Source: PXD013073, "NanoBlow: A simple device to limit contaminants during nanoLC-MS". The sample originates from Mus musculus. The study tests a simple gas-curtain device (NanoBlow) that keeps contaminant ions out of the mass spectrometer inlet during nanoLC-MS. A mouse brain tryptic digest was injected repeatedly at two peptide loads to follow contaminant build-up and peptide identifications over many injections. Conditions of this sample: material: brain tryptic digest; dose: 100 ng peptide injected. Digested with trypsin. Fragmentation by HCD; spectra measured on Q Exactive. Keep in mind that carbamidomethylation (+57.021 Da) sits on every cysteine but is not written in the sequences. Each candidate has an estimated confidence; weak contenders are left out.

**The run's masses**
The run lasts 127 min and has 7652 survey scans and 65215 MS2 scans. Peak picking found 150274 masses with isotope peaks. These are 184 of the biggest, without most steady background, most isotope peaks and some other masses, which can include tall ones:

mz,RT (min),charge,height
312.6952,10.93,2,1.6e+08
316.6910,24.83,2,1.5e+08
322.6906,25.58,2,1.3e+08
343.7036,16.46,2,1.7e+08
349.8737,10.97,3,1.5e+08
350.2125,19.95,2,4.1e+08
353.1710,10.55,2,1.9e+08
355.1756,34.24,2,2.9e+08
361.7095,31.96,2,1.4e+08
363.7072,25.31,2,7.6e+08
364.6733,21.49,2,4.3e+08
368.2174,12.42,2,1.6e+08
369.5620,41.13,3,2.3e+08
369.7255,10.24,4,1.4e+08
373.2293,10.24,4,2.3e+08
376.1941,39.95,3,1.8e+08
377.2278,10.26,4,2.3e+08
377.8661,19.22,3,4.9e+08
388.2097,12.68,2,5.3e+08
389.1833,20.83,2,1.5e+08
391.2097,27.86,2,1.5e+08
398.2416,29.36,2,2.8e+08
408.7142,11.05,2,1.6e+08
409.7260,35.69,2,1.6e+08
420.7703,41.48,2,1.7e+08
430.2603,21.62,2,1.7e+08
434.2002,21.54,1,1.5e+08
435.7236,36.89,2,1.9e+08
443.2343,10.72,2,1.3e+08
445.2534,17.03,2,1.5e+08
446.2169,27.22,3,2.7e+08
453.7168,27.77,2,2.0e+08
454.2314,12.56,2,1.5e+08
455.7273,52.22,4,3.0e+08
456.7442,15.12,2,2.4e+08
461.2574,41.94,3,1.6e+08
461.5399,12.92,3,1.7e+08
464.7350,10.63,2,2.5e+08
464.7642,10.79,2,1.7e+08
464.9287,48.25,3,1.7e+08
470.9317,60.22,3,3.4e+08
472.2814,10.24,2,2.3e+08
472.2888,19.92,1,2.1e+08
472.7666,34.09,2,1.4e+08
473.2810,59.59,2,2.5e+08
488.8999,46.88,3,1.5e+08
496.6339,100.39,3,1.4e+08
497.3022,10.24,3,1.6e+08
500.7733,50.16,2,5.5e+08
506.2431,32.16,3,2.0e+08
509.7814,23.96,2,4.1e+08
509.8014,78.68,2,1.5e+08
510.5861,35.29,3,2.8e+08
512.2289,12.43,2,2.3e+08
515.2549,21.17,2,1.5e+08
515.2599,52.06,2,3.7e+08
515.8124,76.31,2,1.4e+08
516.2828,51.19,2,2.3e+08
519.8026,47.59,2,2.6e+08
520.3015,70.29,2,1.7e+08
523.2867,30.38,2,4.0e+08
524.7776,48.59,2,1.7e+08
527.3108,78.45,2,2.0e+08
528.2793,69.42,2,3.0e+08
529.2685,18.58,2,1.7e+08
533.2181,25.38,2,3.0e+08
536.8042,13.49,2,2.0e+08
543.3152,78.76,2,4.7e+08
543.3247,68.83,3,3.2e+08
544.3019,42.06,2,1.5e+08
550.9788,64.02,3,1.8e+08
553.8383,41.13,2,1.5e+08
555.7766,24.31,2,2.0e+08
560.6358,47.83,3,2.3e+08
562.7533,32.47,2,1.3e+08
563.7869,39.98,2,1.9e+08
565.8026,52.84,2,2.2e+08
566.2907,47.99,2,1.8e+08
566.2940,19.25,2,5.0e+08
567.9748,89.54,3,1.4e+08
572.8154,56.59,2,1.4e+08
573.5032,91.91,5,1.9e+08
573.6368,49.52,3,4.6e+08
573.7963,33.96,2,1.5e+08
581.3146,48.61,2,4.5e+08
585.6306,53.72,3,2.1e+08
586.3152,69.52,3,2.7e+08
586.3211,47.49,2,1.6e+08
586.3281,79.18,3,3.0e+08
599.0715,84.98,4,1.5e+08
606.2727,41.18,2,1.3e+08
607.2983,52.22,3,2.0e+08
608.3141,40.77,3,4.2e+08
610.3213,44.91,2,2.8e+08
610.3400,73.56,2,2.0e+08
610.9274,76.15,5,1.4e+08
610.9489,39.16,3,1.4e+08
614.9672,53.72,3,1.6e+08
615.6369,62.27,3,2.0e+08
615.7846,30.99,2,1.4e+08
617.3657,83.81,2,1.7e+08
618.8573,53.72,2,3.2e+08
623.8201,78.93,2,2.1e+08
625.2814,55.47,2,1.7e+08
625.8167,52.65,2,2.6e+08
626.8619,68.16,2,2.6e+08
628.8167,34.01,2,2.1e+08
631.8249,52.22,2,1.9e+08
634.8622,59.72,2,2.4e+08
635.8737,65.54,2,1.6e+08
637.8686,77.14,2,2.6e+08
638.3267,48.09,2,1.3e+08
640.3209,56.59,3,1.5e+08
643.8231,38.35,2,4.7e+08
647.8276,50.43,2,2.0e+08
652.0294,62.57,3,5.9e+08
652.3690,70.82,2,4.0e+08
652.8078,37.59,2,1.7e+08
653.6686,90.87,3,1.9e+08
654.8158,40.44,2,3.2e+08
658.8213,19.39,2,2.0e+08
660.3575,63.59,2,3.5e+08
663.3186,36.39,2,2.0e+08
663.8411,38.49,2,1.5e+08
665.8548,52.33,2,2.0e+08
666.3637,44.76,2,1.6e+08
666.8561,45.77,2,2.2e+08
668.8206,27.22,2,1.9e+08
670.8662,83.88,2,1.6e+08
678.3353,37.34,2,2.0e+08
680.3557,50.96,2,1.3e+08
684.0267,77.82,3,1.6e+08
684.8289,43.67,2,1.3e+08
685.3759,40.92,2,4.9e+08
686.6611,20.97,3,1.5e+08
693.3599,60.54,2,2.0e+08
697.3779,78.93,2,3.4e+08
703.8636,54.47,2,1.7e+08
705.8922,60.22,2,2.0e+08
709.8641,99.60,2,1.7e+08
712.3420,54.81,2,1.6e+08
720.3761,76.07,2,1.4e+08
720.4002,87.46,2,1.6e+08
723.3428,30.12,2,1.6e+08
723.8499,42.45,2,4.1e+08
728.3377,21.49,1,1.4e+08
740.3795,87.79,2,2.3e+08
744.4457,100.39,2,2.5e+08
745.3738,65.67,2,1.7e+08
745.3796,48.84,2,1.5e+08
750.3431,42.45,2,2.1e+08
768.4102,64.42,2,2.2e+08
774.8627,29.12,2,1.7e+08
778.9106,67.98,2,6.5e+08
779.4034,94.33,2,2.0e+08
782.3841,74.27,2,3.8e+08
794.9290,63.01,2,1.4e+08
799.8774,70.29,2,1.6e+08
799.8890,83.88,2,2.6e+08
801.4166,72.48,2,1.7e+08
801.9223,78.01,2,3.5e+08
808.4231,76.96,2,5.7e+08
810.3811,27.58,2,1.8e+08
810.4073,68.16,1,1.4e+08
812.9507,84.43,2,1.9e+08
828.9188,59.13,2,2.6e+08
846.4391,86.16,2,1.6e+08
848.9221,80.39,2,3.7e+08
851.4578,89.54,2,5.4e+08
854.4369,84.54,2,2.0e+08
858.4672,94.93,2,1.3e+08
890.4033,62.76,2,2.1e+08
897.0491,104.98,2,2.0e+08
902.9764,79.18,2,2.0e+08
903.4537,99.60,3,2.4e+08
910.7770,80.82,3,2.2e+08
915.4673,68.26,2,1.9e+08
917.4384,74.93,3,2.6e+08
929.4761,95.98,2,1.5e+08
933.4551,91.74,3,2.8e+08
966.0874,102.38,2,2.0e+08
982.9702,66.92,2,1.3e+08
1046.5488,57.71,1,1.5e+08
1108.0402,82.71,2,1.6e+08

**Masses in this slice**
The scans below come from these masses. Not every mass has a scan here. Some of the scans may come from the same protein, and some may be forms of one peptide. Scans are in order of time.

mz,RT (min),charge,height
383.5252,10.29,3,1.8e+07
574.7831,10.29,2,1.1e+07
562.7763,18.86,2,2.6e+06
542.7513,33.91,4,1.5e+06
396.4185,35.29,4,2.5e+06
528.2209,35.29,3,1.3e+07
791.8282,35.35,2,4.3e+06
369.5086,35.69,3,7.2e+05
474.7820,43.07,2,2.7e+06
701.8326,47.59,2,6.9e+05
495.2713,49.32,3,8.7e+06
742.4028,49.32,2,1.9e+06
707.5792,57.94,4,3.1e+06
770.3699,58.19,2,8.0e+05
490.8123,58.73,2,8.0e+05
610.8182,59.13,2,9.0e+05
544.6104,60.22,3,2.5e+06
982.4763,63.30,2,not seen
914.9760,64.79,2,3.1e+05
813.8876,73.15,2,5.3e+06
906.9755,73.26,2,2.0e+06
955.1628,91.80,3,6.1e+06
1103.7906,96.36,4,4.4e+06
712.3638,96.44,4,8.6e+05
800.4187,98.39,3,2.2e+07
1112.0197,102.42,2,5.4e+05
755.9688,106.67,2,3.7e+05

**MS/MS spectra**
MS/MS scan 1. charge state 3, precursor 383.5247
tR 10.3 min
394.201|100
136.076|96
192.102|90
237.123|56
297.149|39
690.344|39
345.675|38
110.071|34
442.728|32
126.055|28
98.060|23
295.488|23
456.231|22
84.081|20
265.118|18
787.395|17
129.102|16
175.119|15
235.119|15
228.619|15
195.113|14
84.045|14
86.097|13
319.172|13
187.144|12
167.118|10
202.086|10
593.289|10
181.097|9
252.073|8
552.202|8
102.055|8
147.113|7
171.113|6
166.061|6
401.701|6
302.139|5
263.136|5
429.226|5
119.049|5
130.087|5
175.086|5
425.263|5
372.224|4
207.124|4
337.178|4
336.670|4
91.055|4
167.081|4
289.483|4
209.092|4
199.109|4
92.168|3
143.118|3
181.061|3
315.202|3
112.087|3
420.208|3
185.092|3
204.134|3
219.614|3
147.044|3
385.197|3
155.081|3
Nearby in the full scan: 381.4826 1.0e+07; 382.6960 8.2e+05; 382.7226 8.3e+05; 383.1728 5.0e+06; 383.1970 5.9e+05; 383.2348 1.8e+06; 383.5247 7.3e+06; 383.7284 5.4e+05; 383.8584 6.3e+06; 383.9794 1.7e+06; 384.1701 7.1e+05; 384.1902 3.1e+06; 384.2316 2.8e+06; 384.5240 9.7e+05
Sequence: YTPPPHHSGR, 99%
Protein: NADH dehydrogenase [ubiquinone] iron-sulfur protein 5 (Ndufs5, Q99LY9)
Peaks accounted for: y7 2+ 394.201; immonium Y 136.076; a2 237.123; y5 2+ 297.149; y6 690.344; y6 2+ 345.675; immonium H 110.071; y8 2+ 442.728; y8 3+ 295.488; y4 456.231; b2 265.118; y7 787.395; y1 175.119; PH internal 235.119; y4 2+ 228.619; PP internal 195.113; y3 319.172; PP-CO internal 167.118; y5 593.289; TP-H2O internal 181.097; TP-CO internal 171.113; y7 3+ 263.136; PPPH internal 429.226; PH-CO internal 207.124; y6-H2O 2+ 336.670; TP internal 199.109; immonium R-NH3 112.087; y4-H2O 2+ 219.614; y7-H2O 2+ 385.197

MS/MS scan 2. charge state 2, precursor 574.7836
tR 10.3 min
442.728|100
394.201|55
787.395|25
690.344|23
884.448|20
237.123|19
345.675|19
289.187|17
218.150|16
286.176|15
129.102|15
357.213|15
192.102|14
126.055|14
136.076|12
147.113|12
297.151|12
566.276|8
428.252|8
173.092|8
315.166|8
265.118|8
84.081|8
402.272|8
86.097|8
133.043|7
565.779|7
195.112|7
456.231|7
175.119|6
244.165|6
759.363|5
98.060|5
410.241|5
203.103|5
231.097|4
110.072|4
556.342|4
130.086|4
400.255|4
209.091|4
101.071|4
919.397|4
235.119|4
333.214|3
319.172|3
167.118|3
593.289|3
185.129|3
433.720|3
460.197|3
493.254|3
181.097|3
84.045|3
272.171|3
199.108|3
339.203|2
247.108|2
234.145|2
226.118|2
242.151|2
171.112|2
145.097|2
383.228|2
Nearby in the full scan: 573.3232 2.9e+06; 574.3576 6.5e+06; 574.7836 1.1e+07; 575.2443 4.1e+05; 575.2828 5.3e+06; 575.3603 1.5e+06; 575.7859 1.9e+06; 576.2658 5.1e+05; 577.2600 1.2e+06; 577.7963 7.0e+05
The same neutral mass as scan 1, at another charge and at about the same time. Shared peaks include that scan's y4, y5, y5 2+, y6, y6 2+, y7, y7 2+ and y8 2+.
Sequence: YTPPPHHSGR, 99%
Protein: NADH dehydrogenase [ubiquinone] iron-sulfur protein 5 (Ndufs5, Q99LY9)
Peaks accounted for: y8 2+ 442.728; y7 2+ 394.201; y7 787.395; y6 690.344; y8 884.448; a2 237.123; y6 2+ 345.675; immonium Y 136.076; y5 2+ 297.151; parent-H2O 2+ 13C 566.276; b2 265.118; parent-H2O 2+ 565.779; PP internal 195.112; y4 456.231; y1 175.119; immonium H 110.072; PH internal 235.119; y3 319.172; PP-CO internal 167.118; y5 593.289; y8-H2O 2+ 433.720; y9 2+ 493.254; TP-H2O internal 181.097; TP internal 199.108; b2-H2O 247.108; TP-CO internal 171.112

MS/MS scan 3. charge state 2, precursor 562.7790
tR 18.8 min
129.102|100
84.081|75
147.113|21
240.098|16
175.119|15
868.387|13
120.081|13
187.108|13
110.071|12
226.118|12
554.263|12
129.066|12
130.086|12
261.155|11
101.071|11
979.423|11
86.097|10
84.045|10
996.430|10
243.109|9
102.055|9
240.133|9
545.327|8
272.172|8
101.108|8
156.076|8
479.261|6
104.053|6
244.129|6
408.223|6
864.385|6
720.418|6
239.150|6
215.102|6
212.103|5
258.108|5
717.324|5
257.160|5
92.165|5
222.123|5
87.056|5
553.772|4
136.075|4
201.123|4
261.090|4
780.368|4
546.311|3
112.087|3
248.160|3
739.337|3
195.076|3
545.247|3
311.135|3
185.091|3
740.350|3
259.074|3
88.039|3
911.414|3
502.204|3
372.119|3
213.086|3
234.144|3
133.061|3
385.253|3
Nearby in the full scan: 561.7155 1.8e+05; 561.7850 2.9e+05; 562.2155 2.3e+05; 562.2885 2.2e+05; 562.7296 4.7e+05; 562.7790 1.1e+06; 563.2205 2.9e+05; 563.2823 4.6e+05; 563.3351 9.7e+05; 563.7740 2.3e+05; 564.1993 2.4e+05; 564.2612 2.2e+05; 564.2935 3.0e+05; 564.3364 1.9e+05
Sequence: KQEMEAFNK, 99%
Protein: Spectrin beta chain (Sptbn2, Q68FG2)
Peaks accounted for: y1-H2O 129.102; immonium K-NH3 84.081; y1 147.113; y7 868.387; immonium F 120.081; parent-NH3 2+ 554.263; y1-NH3 130.086; y2 261.155; immonium Q 101.071; y8-NH3 979.423; immonium E-H2O 84.045; immonium E 102.055; y4 2+ 240.133; a1 101.108; y4 479.261; immonium M 104.053; y2-NH3 244.129; y3 408.223; b7 864.385; b2-H2O 239.150; b6 717.324; b2 257.160; immonium N 87.056; parent-H2O 2+ 553.772; y6 739.337

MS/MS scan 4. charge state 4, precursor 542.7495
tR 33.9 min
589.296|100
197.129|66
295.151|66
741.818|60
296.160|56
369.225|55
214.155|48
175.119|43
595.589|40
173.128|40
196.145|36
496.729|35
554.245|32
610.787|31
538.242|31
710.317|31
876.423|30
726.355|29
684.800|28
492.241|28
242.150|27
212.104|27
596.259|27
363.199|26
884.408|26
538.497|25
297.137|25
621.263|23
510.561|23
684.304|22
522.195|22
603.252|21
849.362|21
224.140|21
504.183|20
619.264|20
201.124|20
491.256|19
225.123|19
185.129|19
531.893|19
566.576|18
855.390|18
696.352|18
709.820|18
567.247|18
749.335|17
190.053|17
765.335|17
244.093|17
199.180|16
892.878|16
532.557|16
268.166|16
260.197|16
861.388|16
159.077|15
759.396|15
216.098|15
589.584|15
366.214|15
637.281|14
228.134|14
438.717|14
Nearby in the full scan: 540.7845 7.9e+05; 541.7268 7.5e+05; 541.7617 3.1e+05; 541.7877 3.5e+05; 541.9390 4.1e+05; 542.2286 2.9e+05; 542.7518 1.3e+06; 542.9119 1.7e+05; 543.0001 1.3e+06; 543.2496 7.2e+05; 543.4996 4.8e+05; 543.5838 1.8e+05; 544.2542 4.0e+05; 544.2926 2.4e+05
Sequence: QLAASSQDM[+15.9949]IDHEHPESTR, 99%
Protein: Spectrin beta chain (Sptbn2, Q68FG2)
Peaks accounted for: y5 589.296; y5 2+ 295.151; y12 2+ 741.818; b3-NH3 296.160; a2 214.155; y1 175.119; y15 3+ 595.589; y8 2+ 496.729; y9 2+ 554.245; y10 2+ 610.787; parent-H2O 4+ 538.242; y12-CH4SO 2+ 13C 710.317; y6 726.355; y11 2+ 13C 684.800; y4 492.241; b2 242.150; y3 363.199; b9-CH4SO 884.408; parent-H2O 4+ 13C 538.497; y11 2+ 684.304; y14 2+ 849.362; b2-H2O 224.140; y16 3+ 619.264; b2-NH3 225.123; LA internal 185.129; y14 3+ 566.576; y7 855.390; y12-CH4SO 2+ 709.820; QD internal 244.093; y15 2+ 892.878; AS internal 159.077; SQ internal 216.098; b4-H2O 366.214

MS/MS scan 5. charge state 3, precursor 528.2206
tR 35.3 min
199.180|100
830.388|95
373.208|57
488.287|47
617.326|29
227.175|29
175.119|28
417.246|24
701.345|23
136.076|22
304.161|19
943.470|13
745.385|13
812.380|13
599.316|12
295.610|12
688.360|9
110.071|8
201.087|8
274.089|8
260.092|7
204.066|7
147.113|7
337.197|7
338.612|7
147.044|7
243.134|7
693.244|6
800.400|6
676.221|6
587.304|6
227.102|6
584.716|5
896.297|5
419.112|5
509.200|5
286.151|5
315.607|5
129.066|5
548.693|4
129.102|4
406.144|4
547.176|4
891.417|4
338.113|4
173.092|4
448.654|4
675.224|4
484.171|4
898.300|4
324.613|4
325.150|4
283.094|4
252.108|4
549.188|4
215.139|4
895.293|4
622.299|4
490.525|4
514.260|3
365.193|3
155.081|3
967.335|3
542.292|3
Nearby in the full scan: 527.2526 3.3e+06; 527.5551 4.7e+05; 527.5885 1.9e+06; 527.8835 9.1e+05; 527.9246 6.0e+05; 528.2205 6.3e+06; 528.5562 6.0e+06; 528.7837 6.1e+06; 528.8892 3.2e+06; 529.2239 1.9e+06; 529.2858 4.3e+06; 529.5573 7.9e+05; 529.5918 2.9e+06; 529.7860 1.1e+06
Sequence: IGGHGAEYGAEALER, carrying an iron(III) ion in place of three protons (+52.911 Da) at an undetermined site, 90%
Protein: Hemoglobin subunit alpha (Hba, P01942) (or a close relative)
Peaks accounted for: y4 488.287; y5 617.326; y1 175.119; y3 417.246; immonium Y 136.076; y2 304.161; y7 745.385; y5-H2O 599.316; y6 688.360; immonium H 110.071; a4 337.197; y2-H2O 286.151; y8-NH3 891.417; GGH internal 252.108; b9 895.293; y14 3+ 490.525; b4 365.193

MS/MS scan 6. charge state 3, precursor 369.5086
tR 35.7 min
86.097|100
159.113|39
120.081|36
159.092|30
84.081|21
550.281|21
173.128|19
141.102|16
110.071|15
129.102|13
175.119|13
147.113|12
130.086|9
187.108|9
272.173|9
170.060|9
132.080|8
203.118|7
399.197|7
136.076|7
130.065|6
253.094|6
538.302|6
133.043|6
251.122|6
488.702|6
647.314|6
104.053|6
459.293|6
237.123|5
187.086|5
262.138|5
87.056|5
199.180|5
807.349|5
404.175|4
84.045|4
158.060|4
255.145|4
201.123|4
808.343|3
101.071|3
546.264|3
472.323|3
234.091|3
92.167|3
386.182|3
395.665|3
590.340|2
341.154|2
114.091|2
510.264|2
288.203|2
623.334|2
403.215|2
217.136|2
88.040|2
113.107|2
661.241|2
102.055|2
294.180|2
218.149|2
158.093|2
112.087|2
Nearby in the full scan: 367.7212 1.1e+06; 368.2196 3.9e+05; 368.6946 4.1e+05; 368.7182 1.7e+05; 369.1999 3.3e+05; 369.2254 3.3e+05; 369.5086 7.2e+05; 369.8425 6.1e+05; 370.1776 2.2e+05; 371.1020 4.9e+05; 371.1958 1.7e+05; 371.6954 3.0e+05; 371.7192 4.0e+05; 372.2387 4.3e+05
Sequence: LWCTFHDK, 99%
Protein: Aldo-keto reductase family 1 member B1 (Akr1b1, P45376)
Peaks accounted for: immonium L/I 86.097; immonium F 120.081; immonium W 159.092; immonium K-NH3 84.081; immonium H 110.071; y1-H2O 129.102; y1 147.113; y1-NH3 130.086; a2 272.173; y3 399.197; HD internal 253.094; immonium C(cam) 133.043; y7-NH3 2+ 488.702; y5 647.314; y2 262.138; y6 807.349; y6 2+ 404.175; y4 546.264; TFH internal 386.182; y6-NH3 2+ 395.665; immonium D 88.040

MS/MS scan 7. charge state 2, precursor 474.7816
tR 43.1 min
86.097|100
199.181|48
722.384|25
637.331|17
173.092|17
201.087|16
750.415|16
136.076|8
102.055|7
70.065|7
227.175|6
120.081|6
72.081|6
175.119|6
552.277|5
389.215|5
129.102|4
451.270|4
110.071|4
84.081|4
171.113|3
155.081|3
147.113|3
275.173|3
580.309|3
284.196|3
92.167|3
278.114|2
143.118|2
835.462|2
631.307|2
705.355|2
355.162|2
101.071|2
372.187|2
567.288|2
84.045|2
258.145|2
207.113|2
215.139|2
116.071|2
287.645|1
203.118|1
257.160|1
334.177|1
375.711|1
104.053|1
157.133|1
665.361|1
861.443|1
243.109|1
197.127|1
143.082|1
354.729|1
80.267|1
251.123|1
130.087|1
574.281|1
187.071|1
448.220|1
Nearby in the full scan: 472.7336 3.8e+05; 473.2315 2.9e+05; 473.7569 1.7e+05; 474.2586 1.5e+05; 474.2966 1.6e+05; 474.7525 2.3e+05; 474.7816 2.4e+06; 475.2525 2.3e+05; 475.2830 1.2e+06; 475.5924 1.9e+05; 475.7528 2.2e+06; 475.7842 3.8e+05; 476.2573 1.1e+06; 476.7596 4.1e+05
Sequence: LIGLYNQK, 99%
Protein: Synaptic vesicle membrane protein VAT-1 homolog-like (Vat1l, Q80TB8)
Peaks accounted for: immonium L/I 86.097; a2 199.181; y6 722.384; immonium Y 136.076; b2 227.175; y4 552.277; y3 389.215; y1-H2O 129.102; immonium K-NH3 84.081; IG internal 171.113; y1 147.113; y2 275.173; b3 284.196; YN internal 278.114; IG-CO internal 143.118; y7 835.462; y6-NH3 705.355; immonium Q 101.071; y3-NH3 372.187; immonium Q-NH3 84.045; y2-NH3 258.145; y2-H2O 257.160; GLY internal 334.177; y5 665.361; NQ internal 243.109; y1-NH3 130.087; GLYN internal 448.220
Probable co-eluting peptide: AELGEYIR (2+), giving y1 175.119; b2 201.087; y3 451.270; y4 580.309; y5 637.331; y6 750.415

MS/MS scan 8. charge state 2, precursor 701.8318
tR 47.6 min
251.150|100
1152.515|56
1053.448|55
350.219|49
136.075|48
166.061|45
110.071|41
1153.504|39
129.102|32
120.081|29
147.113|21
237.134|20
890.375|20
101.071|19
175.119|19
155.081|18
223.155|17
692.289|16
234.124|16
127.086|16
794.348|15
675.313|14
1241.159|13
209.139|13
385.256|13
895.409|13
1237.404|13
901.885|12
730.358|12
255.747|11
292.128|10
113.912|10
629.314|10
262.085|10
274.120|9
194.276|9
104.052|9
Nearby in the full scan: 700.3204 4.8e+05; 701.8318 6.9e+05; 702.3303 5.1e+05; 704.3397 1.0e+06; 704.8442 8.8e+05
Sequence: IHVYGYSMGYGR, 90%
Protein: 14 kDa phosphohistidine phosphatase (Phpt1, Q9DAK9)
Peaks accounted for: b2 251.150; y10 1152.515; y9 1053.448; b3 350.219; immonium Y 136.075; immonium H 110.071; b10-H2O 1153.504; HV internal 237.134; y8 890.375; y1 175.119; a2 223.155; HV-CO internal 209.139; immonium M 104.052

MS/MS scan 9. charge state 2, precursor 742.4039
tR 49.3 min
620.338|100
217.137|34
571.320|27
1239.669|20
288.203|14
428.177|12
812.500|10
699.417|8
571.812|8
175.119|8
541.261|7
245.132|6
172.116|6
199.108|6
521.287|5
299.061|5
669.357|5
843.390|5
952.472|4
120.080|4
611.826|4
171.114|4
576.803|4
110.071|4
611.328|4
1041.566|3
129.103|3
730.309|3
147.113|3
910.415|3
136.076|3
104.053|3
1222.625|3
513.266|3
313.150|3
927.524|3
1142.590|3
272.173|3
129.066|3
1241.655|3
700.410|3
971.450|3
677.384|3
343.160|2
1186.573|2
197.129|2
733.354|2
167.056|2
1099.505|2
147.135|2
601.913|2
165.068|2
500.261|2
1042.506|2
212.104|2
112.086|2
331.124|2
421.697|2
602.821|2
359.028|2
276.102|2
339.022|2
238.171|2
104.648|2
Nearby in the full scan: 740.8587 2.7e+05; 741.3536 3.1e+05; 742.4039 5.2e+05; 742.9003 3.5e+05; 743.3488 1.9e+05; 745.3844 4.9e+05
Sequence: MIPTNDLKPGELR, 99%
Protein: Cytochrome c oxidase subunit 2 (Mtco2, P00405)
Peaks accounted for: y11 2+ 620.338; a2 217.137; y5 571.320; y11 1239.669; y2 288.203; PTND internal 428.177; y7 812.500; y6 699.417; y10 2+ 571.812; y1 175.119; PTNDL internal 541.261; b2 245.132; PT internal 199.108; y9 2+ 521.287; PTNDLK internal 669.357; y11-NH3 2+ 611.826; PT-CO internal 171.114; y11-H2O 2+ 611.328; y9 1041.566; immonium M 104.053; PTN internal 313.150; y8 927.524; NDL internal 343.160; immonium R-NH3 112.086; TND internal 331.124

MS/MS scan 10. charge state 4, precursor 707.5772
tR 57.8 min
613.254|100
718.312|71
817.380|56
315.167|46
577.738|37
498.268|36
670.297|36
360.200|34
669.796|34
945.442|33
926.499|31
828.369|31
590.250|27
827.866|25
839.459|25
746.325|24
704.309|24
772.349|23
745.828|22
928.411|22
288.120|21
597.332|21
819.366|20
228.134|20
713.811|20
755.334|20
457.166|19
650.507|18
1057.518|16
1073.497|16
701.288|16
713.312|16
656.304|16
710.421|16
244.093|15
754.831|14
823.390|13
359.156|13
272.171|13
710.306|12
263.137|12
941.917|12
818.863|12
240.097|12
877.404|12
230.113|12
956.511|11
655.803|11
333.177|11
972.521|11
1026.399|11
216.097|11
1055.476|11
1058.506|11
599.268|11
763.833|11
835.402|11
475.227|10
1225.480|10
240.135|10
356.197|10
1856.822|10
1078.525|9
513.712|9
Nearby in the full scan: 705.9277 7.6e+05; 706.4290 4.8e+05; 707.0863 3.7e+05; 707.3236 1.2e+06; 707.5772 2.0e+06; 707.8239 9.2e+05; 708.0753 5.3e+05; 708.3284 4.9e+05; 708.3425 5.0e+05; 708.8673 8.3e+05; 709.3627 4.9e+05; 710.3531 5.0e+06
Sequence: HCAYEHDIQALSTQVQQVQDDGQR at M+1, 85%; alternatively none of these, 15%
Protein: Spectrin beta chain (Sptbn2, Q68FG2)
Peaks accounted for: b10 2+ 613.254; y6 718.312; y7 817.380; b9 2+ 577.738; b11 2+ 13C 670.297; y3 360.200; b11 2+ 669.796; y8 945.442; b14 2+ 13C 828.369; y5 590.250; b14 2+ 827.866; b12-H2O 2+ 704.309; y8-NH3 928.411; b14-NH3 2+ 819.366; QV internal 228.134; b12 2+ 13C 713.811; b13-NH3 2+ 755.334; b7 2+ 457.166; y9 1073.497; y6-NH3 701.288; b12 2+ 713.312; QD internal 244.093; b13-H2O 2+ 754.831; b14-H2O 2+ 818.863; b15 2+ 877.404; TQ internal 230.113; b8 1026.399; QD-CO internal 216.097; y9-H2O 1055.476; b13 2+ 763.833; y4 475.227; b8 2+ 513.712

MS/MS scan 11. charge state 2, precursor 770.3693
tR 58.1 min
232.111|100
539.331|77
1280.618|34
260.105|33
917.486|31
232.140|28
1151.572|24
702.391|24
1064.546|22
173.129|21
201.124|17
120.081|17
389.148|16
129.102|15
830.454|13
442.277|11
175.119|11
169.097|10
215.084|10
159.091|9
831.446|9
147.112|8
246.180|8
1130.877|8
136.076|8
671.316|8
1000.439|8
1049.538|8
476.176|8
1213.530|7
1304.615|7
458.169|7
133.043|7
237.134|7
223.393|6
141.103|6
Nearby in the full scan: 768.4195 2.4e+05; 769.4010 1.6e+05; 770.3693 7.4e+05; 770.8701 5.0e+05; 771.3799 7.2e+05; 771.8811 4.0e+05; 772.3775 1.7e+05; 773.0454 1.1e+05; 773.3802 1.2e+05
Sequence: VCESTMLPFVSNR, 90%
Protein: Tektin-3 (Tekt3, Q6X6Z7)
Peaks accounted for: a2 232.111; y11 1280.618; b2 260.105; y10 1151.572; y9 1064.546; immonium F 120.081; b3 389.148; y1 175.119; b4 476.176; b4-H2O 458.169; immonium C(cam) 133.043

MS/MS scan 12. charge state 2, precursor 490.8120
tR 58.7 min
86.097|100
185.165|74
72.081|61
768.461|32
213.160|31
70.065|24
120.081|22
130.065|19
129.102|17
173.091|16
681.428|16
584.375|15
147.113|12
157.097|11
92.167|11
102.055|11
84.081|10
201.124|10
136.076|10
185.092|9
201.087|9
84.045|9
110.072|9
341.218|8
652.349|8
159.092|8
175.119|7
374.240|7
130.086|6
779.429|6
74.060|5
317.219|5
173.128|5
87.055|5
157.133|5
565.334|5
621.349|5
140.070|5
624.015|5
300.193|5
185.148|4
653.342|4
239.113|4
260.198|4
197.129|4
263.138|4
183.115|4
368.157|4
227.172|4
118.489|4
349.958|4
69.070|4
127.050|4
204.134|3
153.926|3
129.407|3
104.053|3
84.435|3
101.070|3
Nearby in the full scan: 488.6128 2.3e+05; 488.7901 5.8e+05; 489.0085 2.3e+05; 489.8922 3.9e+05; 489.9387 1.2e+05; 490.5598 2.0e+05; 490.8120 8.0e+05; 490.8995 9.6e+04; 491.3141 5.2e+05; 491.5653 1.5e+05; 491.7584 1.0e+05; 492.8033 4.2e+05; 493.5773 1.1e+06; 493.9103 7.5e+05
Sequence: VISPPLGLGK, 99%
Protein: Voltage-dependent P/Q-type calcium channel subunit alpha-1A (Cacna1a, P97445)
Peaks accounted for: immonium L/I 86.097; a2 185.165; immonium V 72.081; y8 768.461; b2 213.160; immonium P 70.065; y1-H2O 129.102; y7 681.428; y6 584.375; y1 147.113; SP-CO internal 157.097; immonium K-NH3 84.081; IS internal 201.124; SP internal 185.092; y7 2+ 341.218; y4 374.240; y1-NH3 130.086; y3 317.219; IS-CO internal 173.128; b3 300.193; IS-H2O internal 183.115; y2 204.134

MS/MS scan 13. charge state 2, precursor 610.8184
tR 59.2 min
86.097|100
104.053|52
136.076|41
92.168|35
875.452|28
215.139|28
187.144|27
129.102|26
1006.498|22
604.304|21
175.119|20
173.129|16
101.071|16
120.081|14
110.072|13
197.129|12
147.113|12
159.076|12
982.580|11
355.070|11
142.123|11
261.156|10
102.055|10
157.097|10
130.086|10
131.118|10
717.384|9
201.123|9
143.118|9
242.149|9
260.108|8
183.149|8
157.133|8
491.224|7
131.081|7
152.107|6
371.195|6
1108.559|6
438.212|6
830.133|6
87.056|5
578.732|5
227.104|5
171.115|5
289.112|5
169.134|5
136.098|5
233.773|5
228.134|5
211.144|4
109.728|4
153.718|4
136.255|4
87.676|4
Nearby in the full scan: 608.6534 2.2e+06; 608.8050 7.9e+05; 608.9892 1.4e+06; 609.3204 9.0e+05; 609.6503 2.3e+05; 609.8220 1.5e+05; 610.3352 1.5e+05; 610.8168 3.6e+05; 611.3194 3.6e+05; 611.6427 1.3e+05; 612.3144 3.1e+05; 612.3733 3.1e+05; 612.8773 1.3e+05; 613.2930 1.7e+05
Sequence: LTMGTLLNSDR, 99%
Protein: Voltage-dependent calcium channel gamma-3 subunit (Cacng3, Q9JJV5)
Peaks accounted for: immonium L/I 86.097; immonium M 104.053; y8 875.452; b2 215.139; a2 187.144; y9 1006.498; y5 604.304; y1 175.119; b2-H2O 197.129; GT internal 159.076; y6 717.384; y4 491.224; GT-CO internal 131.081; immonium N 87.056; LN internal 228.134

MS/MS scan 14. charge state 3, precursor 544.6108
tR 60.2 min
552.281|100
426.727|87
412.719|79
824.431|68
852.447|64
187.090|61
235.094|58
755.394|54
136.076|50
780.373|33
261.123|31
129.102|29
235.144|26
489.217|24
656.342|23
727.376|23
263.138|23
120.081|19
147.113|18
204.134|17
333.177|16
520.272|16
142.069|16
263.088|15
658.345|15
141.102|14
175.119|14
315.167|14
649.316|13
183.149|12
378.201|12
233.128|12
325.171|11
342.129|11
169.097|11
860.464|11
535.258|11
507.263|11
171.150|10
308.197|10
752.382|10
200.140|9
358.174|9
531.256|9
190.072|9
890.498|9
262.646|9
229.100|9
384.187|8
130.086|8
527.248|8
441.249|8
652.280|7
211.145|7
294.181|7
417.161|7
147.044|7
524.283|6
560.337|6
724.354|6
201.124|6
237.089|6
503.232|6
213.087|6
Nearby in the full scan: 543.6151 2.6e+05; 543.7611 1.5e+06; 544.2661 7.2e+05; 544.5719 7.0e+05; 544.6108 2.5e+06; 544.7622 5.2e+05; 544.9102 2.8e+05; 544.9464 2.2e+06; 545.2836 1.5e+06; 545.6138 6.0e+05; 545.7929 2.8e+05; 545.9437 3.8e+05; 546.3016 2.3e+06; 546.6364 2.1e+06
Sequence: KYPYPMPPLPDEGK, 99%
Protein: Disintegrin and metalloproteinase domain-containing protein 22 (Adam22, Q9R1V6)
Peaks accounted for: b4 552.281; y8 2+ 426.727; y8 852.447; y7 755.394; immonium Y 136.076; b6 780.373; y1-H2O 129.102; PYPM internal 489.217; y1 147.113; y2 204.134; y3 333.177; y6 658.345; y3-H2O 315.167; PPLPDE internal 649.316; y7 2+ 378.201; b5 2+ 325.171; PDE internal 342.129; b4-NH3 535.258; PPL internal 308.197; a6 752.382; PYP internal 358.174; y1-NH3 130.086; y5-H2O 527.248; a4 524.283

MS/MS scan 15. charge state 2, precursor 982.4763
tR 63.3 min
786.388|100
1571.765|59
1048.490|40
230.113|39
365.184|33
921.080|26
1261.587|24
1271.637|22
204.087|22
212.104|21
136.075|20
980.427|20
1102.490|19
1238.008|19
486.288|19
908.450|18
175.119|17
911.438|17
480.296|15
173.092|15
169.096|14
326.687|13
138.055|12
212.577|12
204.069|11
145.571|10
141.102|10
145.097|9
Sequence: TAGYPNVNVHNFTTSWR, 90%
Protein: Spectrin beta chain (Sptbn2, Q68FG2)
Peaks accounted for: y13 2+ 786.388; y13 1571.765; y8 1048.490; b3 230.113; y10 1261.587; b3-H2O 212.104; immonium Y 136.075; y1 175.119; y7 911.438; b2 173.092; a2 145.097

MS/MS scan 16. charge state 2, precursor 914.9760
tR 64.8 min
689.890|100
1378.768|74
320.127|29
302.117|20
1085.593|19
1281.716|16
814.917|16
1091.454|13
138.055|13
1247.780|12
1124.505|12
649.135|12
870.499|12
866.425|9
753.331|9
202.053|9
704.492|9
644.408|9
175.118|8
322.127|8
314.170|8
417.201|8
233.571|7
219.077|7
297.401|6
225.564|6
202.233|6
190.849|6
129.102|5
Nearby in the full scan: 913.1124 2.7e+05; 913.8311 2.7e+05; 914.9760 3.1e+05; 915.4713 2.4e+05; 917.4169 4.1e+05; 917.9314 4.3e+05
Sequence: AM[+15.9949]TMPPVSQPEGSIVLR, 99%
Protein: Spectrin beta chain (Sptbn2, Q68FG2)
Peaks accounted for: y13 2+ 689.890; y13 1378.768; b3 320.127; b3-H2O 302.117; y10 1085.593; y12 1281.716; y8 870.499; y6 644.408; y1 175.118; b2 219.077

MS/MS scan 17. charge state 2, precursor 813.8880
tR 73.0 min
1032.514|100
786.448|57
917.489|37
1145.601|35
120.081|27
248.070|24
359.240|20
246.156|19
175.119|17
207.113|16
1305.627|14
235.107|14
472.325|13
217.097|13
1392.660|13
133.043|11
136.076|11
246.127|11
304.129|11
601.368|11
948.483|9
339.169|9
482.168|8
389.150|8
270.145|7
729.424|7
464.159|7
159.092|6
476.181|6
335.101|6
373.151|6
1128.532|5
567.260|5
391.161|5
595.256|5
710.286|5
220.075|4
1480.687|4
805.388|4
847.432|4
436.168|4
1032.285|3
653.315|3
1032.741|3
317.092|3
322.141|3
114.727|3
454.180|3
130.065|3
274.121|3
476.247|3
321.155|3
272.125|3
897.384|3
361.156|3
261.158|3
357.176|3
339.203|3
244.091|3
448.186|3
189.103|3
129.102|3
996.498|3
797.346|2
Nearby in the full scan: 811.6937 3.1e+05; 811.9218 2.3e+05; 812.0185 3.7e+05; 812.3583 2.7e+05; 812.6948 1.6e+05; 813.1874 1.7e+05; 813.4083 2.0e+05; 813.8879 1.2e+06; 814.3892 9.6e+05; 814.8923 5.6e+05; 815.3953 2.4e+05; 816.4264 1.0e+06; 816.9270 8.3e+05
Sequence: FSSCIDMGQELLAR, 99%
Protein: Spectrin beta chain (Sptbn2, Q68FG2)
Peaks accounted for: y9 1032.514; y7 786.448; y8 917.489; y10 1145.601; immonium F 120.081; SC internal 248.070; y3 359.240; y2 246.156; y1 175.119; a2 207.113; y11 1305.627; b2 235.107; y4 472.325; b2-H2O 217.097; y12 1392.660; immonium C(cam) 133.043; CI-CO internal 246.127; b3-H2O 304.129; y5 601.368; b4 482.168; CID internal 389.150; y6 729.424; b4-H2O 464.159; SCID internal 476.181; SSC internal 335.101; a5 567.260; b5 595.256; b6 710.286; SC-CO internal 220.075; y11 2+ 653.315; SSC-H2O internal 317.092; b3 322.141; CI internal 274.121; SCI internal 361.156; SSCI internal 448.186

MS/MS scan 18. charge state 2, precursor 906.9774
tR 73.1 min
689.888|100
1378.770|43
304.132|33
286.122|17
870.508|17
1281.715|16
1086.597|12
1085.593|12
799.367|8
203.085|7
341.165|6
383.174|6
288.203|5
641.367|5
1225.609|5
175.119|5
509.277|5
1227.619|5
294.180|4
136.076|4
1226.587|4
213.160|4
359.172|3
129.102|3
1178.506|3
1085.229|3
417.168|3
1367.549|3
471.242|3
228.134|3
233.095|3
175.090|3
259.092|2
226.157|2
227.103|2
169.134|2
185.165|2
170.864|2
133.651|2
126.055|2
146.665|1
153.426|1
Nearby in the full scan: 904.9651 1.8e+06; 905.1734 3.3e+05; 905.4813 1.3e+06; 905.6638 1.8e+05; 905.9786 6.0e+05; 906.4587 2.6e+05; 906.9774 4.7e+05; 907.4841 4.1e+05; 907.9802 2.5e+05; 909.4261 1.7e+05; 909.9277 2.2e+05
Against scan 16, the neutral mass is about 16.00 Da lighter. The peaks in common include scan 16's y1, y8, y10, y12, y13 and y13 2+. Moved by the same mass: scan 16's b2 to 203.085, b3 to 304.132.
Sequence: AMTMPPVSQPEGSIVLR, 99%
Protein: Spectrin beta chain (Sptbn2, Q68FG2)
Peaks accounted for: y13 2+ 689.888; y13 1378.770; b3 304.132; b3-H2O 286.122; y8 870.508; y12 1281.715; y10 13C 1086.597; y10 1085.593; b2 203.085; y2 288.203; y12 2+ 641.367; y1 175.119; PPV internal 294.180; IV internal 213.160; MT internal 233.095; a2 175.090; PE internal 227.103; IV-CO internal 185.165

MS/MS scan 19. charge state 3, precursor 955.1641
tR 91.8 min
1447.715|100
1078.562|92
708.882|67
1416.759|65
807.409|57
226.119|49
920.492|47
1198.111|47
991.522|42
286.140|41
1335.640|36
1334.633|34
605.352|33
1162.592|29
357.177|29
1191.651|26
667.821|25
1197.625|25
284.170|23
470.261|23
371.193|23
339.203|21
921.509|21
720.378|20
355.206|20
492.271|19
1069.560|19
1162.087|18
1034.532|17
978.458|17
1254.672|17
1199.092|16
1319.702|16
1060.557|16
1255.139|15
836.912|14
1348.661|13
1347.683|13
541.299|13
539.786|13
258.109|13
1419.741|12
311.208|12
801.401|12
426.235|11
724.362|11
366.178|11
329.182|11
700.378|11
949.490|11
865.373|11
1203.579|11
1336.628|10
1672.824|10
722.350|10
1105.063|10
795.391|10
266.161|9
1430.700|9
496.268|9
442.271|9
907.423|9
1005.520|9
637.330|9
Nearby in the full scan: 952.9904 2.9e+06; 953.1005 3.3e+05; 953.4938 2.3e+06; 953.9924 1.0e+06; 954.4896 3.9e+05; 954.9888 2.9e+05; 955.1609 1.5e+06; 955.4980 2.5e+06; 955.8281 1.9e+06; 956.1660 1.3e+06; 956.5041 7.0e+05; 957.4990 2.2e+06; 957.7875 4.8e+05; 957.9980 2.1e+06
Sequence: VADALANAAGHLDDLPGALSALSDLHAHK, 99%
Protein: a variant or close relative of Hemoglobin subunit alpha (Hba, P01942)
Peaks accounted for: b15 1447.715; y10 1078.562; y14 2+ 708.882; y14 1416.759; y7 807.409; PGA internal 226.119; y8 920.492; y9 991.522; b3 286.140; b14 13C 1335.640; b14 1334.633; y5 605.352; y23 2+ 13C 1162.592; b4 357.177; y11 1191.651; b14 2+ 667.821; y24 2+ 1197.625; y2 284.170; b5 470.261; ADAL internal 371.193; LPGA internal 339.203; y6 720.378; y3 355.206; y4 492.271; y21 2+ 1069.560; y23 2+ 1162.087; y13 1319.702; y10-H2O 1060.557; b26 2+ 1255.139; b18 2+ 836.912; b6 541.299; y10 2+ 539.786; ADA internal 258.109; b17 2+ 801.401; PGALS internal 426.235; b15 2+ 724.362; HLD internal 366.178; a4 329.182; y14-NH3 2+ 700.378; parent-NH3 3+ 949.490; b18 1672.824; y22 2+ 1105.063; y2-H2O 266.161; b15-NH3 1430.700; y9 2+ 496.268; y19 2+ 1005.520; b7-H2O 637.330

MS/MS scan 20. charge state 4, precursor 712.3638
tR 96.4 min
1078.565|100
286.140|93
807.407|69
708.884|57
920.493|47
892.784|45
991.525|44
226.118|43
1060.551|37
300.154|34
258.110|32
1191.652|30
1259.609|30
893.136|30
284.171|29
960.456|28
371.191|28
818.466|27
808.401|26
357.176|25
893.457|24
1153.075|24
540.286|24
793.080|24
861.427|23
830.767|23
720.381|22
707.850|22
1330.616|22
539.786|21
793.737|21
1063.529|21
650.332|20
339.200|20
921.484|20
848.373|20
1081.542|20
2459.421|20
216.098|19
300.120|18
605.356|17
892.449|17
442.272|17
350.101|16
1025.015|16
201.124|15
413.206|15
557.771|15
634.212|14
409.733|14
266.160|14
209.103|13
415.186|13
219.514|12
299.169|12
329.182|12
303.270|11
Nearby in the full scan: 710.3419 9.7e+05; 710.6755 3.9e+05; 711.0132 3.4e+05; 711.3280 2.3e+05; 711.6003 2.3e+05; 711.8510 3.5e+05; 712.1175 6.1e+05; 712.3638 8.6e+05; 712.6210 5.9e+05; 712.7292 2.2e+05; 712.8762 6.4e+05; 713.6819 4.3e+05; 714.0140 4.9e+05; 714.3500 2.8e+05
Sequence: VADALAN[-17.0265]AAGHLDDLPGALSALSDLHAHK, 35%; alternatively none of these, 65%
Protein: a variant or close relative of Hemoglobin subunit alpha (Hba, P01942), if the peptide is right
Peaks accounted for: y10 1078.565; b3 286.140; y7 807.407; y14 2+ 708.884; y8 920.493; y27 3+ 892.784; y9 991.525; PGA internal 226.118; y10-H2O 1060.551; DAL internal 300.154; ADA internal 258.110; y11 1191.652; y2 284.171; ADAL internal 371.191; b4 357.176; y10 2+ 13C 540.286; y24 3+ 793.080; y25 3+ 830.767; y6 720.381; y10 2+ 539.786; y5 605.356; y20-H2O 2+ 1025.015; LS internal 201.124; y2-H2O 266.160; HA internal 209.103; a4 329.182

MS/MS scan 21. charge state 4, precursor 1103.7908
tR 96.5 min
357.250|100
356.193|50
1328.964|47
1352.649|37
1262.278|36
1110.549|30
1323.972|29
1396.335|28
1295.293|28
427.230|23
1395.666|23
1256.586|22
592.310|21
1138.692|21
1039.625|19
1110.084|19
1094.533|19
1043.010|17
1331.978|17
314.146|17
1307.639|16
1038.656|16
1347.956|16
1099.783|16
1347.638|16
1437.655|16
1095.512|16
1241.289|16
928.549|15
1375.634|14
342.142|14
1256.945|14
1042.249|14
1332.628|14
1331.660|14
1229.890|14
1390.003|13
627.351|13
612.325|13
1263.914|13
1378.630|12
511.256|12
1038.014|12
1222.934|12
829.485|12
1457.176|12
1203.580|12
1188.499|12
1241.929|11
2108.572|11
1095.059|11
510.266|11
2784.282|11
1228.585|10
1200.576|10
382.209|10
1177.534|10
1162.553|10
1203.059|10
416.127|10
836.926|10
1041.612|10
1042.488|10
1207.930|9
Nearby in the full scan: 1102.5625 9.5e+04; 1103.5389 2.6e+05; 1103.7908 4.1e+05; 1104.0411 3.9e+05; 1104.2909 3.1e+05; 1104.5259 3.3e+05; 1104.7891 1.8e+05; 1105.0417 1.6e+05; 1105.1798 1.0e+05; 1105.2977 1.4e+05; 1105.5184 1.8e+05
Sequence: LNQATVTSNRPGLFYGQ[+0.9840]CSEICGSNHSFM[+15.9949]PIVLEMVPLK, 50%; alternatively LNQATVTSNRPGLFYGQCSEICGSN[+0.9840]HSFM[+15.9949]PIVLEMVPLK, 15%; alternatively LNQATVTSNRPGLFYGQCSEICGSNHSFM[+15.9949]PIVLEMVPLK at M+1, 10%; alternatively LNQATVTSN[+0.9840]RPGLFYGQCSEICGSNHSFM[+15.9949]PIVLEMVPLK, 5%; alternatively none of these, 20%
Protein: Cytochrome c oxidase subunit 2 (Mtco2, P00405), if the peptide is right
Peaks accounted for under the best match: y3 357.250; b3 356.193; b36 3+ 1352.649; b4 427.230; y37 3+ 1395.666; y10 1138.692; y19 2+ 1094.533; NQA internal 314.146; y8 928.549; y24 2+ 1375.634; b6 627.351; b25 2+ 1378.630; b5-NH3 511.256; y18 2+ 1038.014; y7 829.485; y25 2+ 1457.176; b5-H2O 510.266

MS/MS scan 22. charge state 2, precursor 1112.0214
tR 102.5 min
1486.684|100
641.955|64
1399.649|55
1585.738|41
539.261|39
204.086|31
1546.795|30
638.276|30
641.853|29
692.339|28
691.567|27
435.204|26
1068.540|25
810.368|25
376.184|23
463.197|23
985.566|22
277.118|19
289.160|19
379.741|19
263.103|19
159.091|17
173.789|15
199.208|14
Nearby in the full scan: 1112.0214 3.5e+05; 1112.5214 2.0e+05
Sequence: VFDFEVSSEDMATLLSYNR, 90%
Protein: Aldo-keto reductase family 1 member B1 (Akr1b1, P45376)
Peaks accounted for: y13 1486.684; y12 1399.649; y14 1585.738; y4 539.261; b5 638.276; y3-NH3 435.204; y9 1068.540; FEV internal 376.184; FE internal 277.118; y2 289.160; FD internal 263.103

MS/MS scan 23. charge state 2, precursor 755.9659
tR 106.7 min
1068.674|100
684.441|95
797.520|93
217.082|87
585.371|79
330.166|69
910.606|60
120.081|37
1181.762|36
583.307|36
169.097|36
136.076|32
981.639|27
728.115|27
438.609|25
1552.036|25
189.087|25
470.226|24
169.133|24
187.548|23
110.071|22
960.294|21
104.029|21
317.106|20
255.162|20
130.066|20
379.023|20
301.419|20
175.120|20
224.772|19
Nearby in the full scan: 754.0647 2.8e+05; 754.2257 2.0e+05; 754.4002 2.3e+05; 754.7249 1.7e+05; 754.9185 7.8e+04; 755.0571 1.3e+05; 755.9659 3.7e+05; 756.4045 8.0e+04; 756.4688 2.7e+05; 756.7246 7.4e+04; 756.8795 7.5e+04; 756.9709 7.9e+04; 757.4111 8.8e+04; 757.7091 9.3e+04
Sequence: SEILSAILVPLTVR, 99%
Protein: Alpha-ketoglutarate-dependent dioxygenase FTO (Fto, Q8BGW1)
Peaks accounted for: y10 1068.674; y6 684.441; y7 797.520; b2 217.082; y5 585.371; b3 330.166; y8 910.606; y11 1181.762; b6-H2O 583.307; y9 981.639; a2 189.087; y1 175.120

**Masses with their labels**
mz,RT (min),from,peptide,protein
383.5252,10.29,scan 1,YTPPPHHSGR,Ndufs5
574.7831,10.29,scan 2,YTPPPHHSGR,Ndufs5
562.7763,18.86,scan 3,KQEMEAFNK,Sptbn2
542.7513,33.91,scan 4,QLAASSQDM[+15.9949]IDHEHPESTR,Sptbn2
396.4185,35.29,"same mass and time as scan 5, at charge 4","IGGHGAEYGAEALER plus an iron(III) ion in place of three protons (+52.911 Da), site not determined",Hba (or a close relative)
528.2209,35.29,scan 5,IGGHGAEYGAEALER with an iron(III) ion in place of three protons (+52.911 Da); the site is not settled,Hba (or a close relative)
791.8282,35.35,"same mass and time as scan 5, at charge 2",IGGHGAEYGAEALER with an iron(III) ion in place of three protons (+52.911 Da) (unlocalised),Hba (or a close relative)
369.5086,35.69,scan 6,LWCTFHDK,Akr1b1
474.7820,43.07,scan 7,LIGLYNQK,Vat1l
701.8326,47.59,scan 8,IHVYGYSMGYGR,Phpt1
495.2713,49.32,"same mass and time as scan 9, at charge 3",MIPTNDLKPGELR,Mtco2
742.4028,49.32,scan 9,MIPTNDLKPGELR,Mtco2
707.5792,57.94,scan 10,HCAYEHDIQALSTQVQQVQDDGQR at M+1,Sptbn2
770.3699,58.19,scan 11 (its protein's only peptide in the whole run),VCESTMLPFVSNR,Tekt3 (rests on one peptide)
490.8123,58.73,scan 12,VISPPLGLGK,Cacna1a
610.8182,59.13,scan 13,LTMGTLLNSDR,Cacng3
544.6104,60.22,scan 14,KYPYPMPPLPDEGK,Adam22
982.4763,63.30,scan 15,TAGYPNVNVHNFTTSWR,Sptbn2
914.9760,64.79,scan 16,AM[+15.9949]TMPPVSQPEGSIVLR,Sptbn2
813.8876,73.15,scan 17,FSSCIDMGQELLAR,Sptbn2
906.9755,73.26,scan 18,AMTMPPVSQPEGSIVLR,Sptbn2
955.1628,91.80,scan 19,VADALANAAGHLDDLPGALSALSDLHAHK,a variant or close relative of Hba
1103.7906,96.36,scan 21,LNQATVTSNRPGLFYGQ[+0.9840]CSEICGSNHSFM[+15.9949]PIVLEMVPLK (uncertain),"Mtco2, if the peptide is right"
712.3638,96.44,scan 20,VADALAN[-17.0265]AAGHLDDLPGALSALSDLHAHK (only a guess),"a variant or close relative of Hba, if the peptide is right"
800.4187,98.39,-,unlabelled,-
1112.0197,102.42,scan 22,VFDFEVSSEDMATLLSYNR,Akr1b1
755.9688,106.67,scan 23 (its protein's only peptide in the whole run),SEILSAILVPLTVR,Fto (rests on one peptide)

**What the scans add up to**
- Scans 3, 4, 10, 15, 16, 17 and 18: 6 peptides of Spectrin beta chain (Sptbn2, Q68FG2). These scans cover residues 190-206, 1646-1664, 1842-1865, 1963-1976, 2228-2236 and 2352-2368 of its 2388 residues.
- Scans 5 and 19: 2 peptides of Hemoglobin subunit alpha (Hba, P01942) or of its close relatives. Scan 20 may belong here too.
- Scans 6 and 22: 2 peptides of Aldo-keto reductase family 1 member B1 (Akr1b1, P45376). These scans cover residues 79-86 and 276-294 of its 316 residues.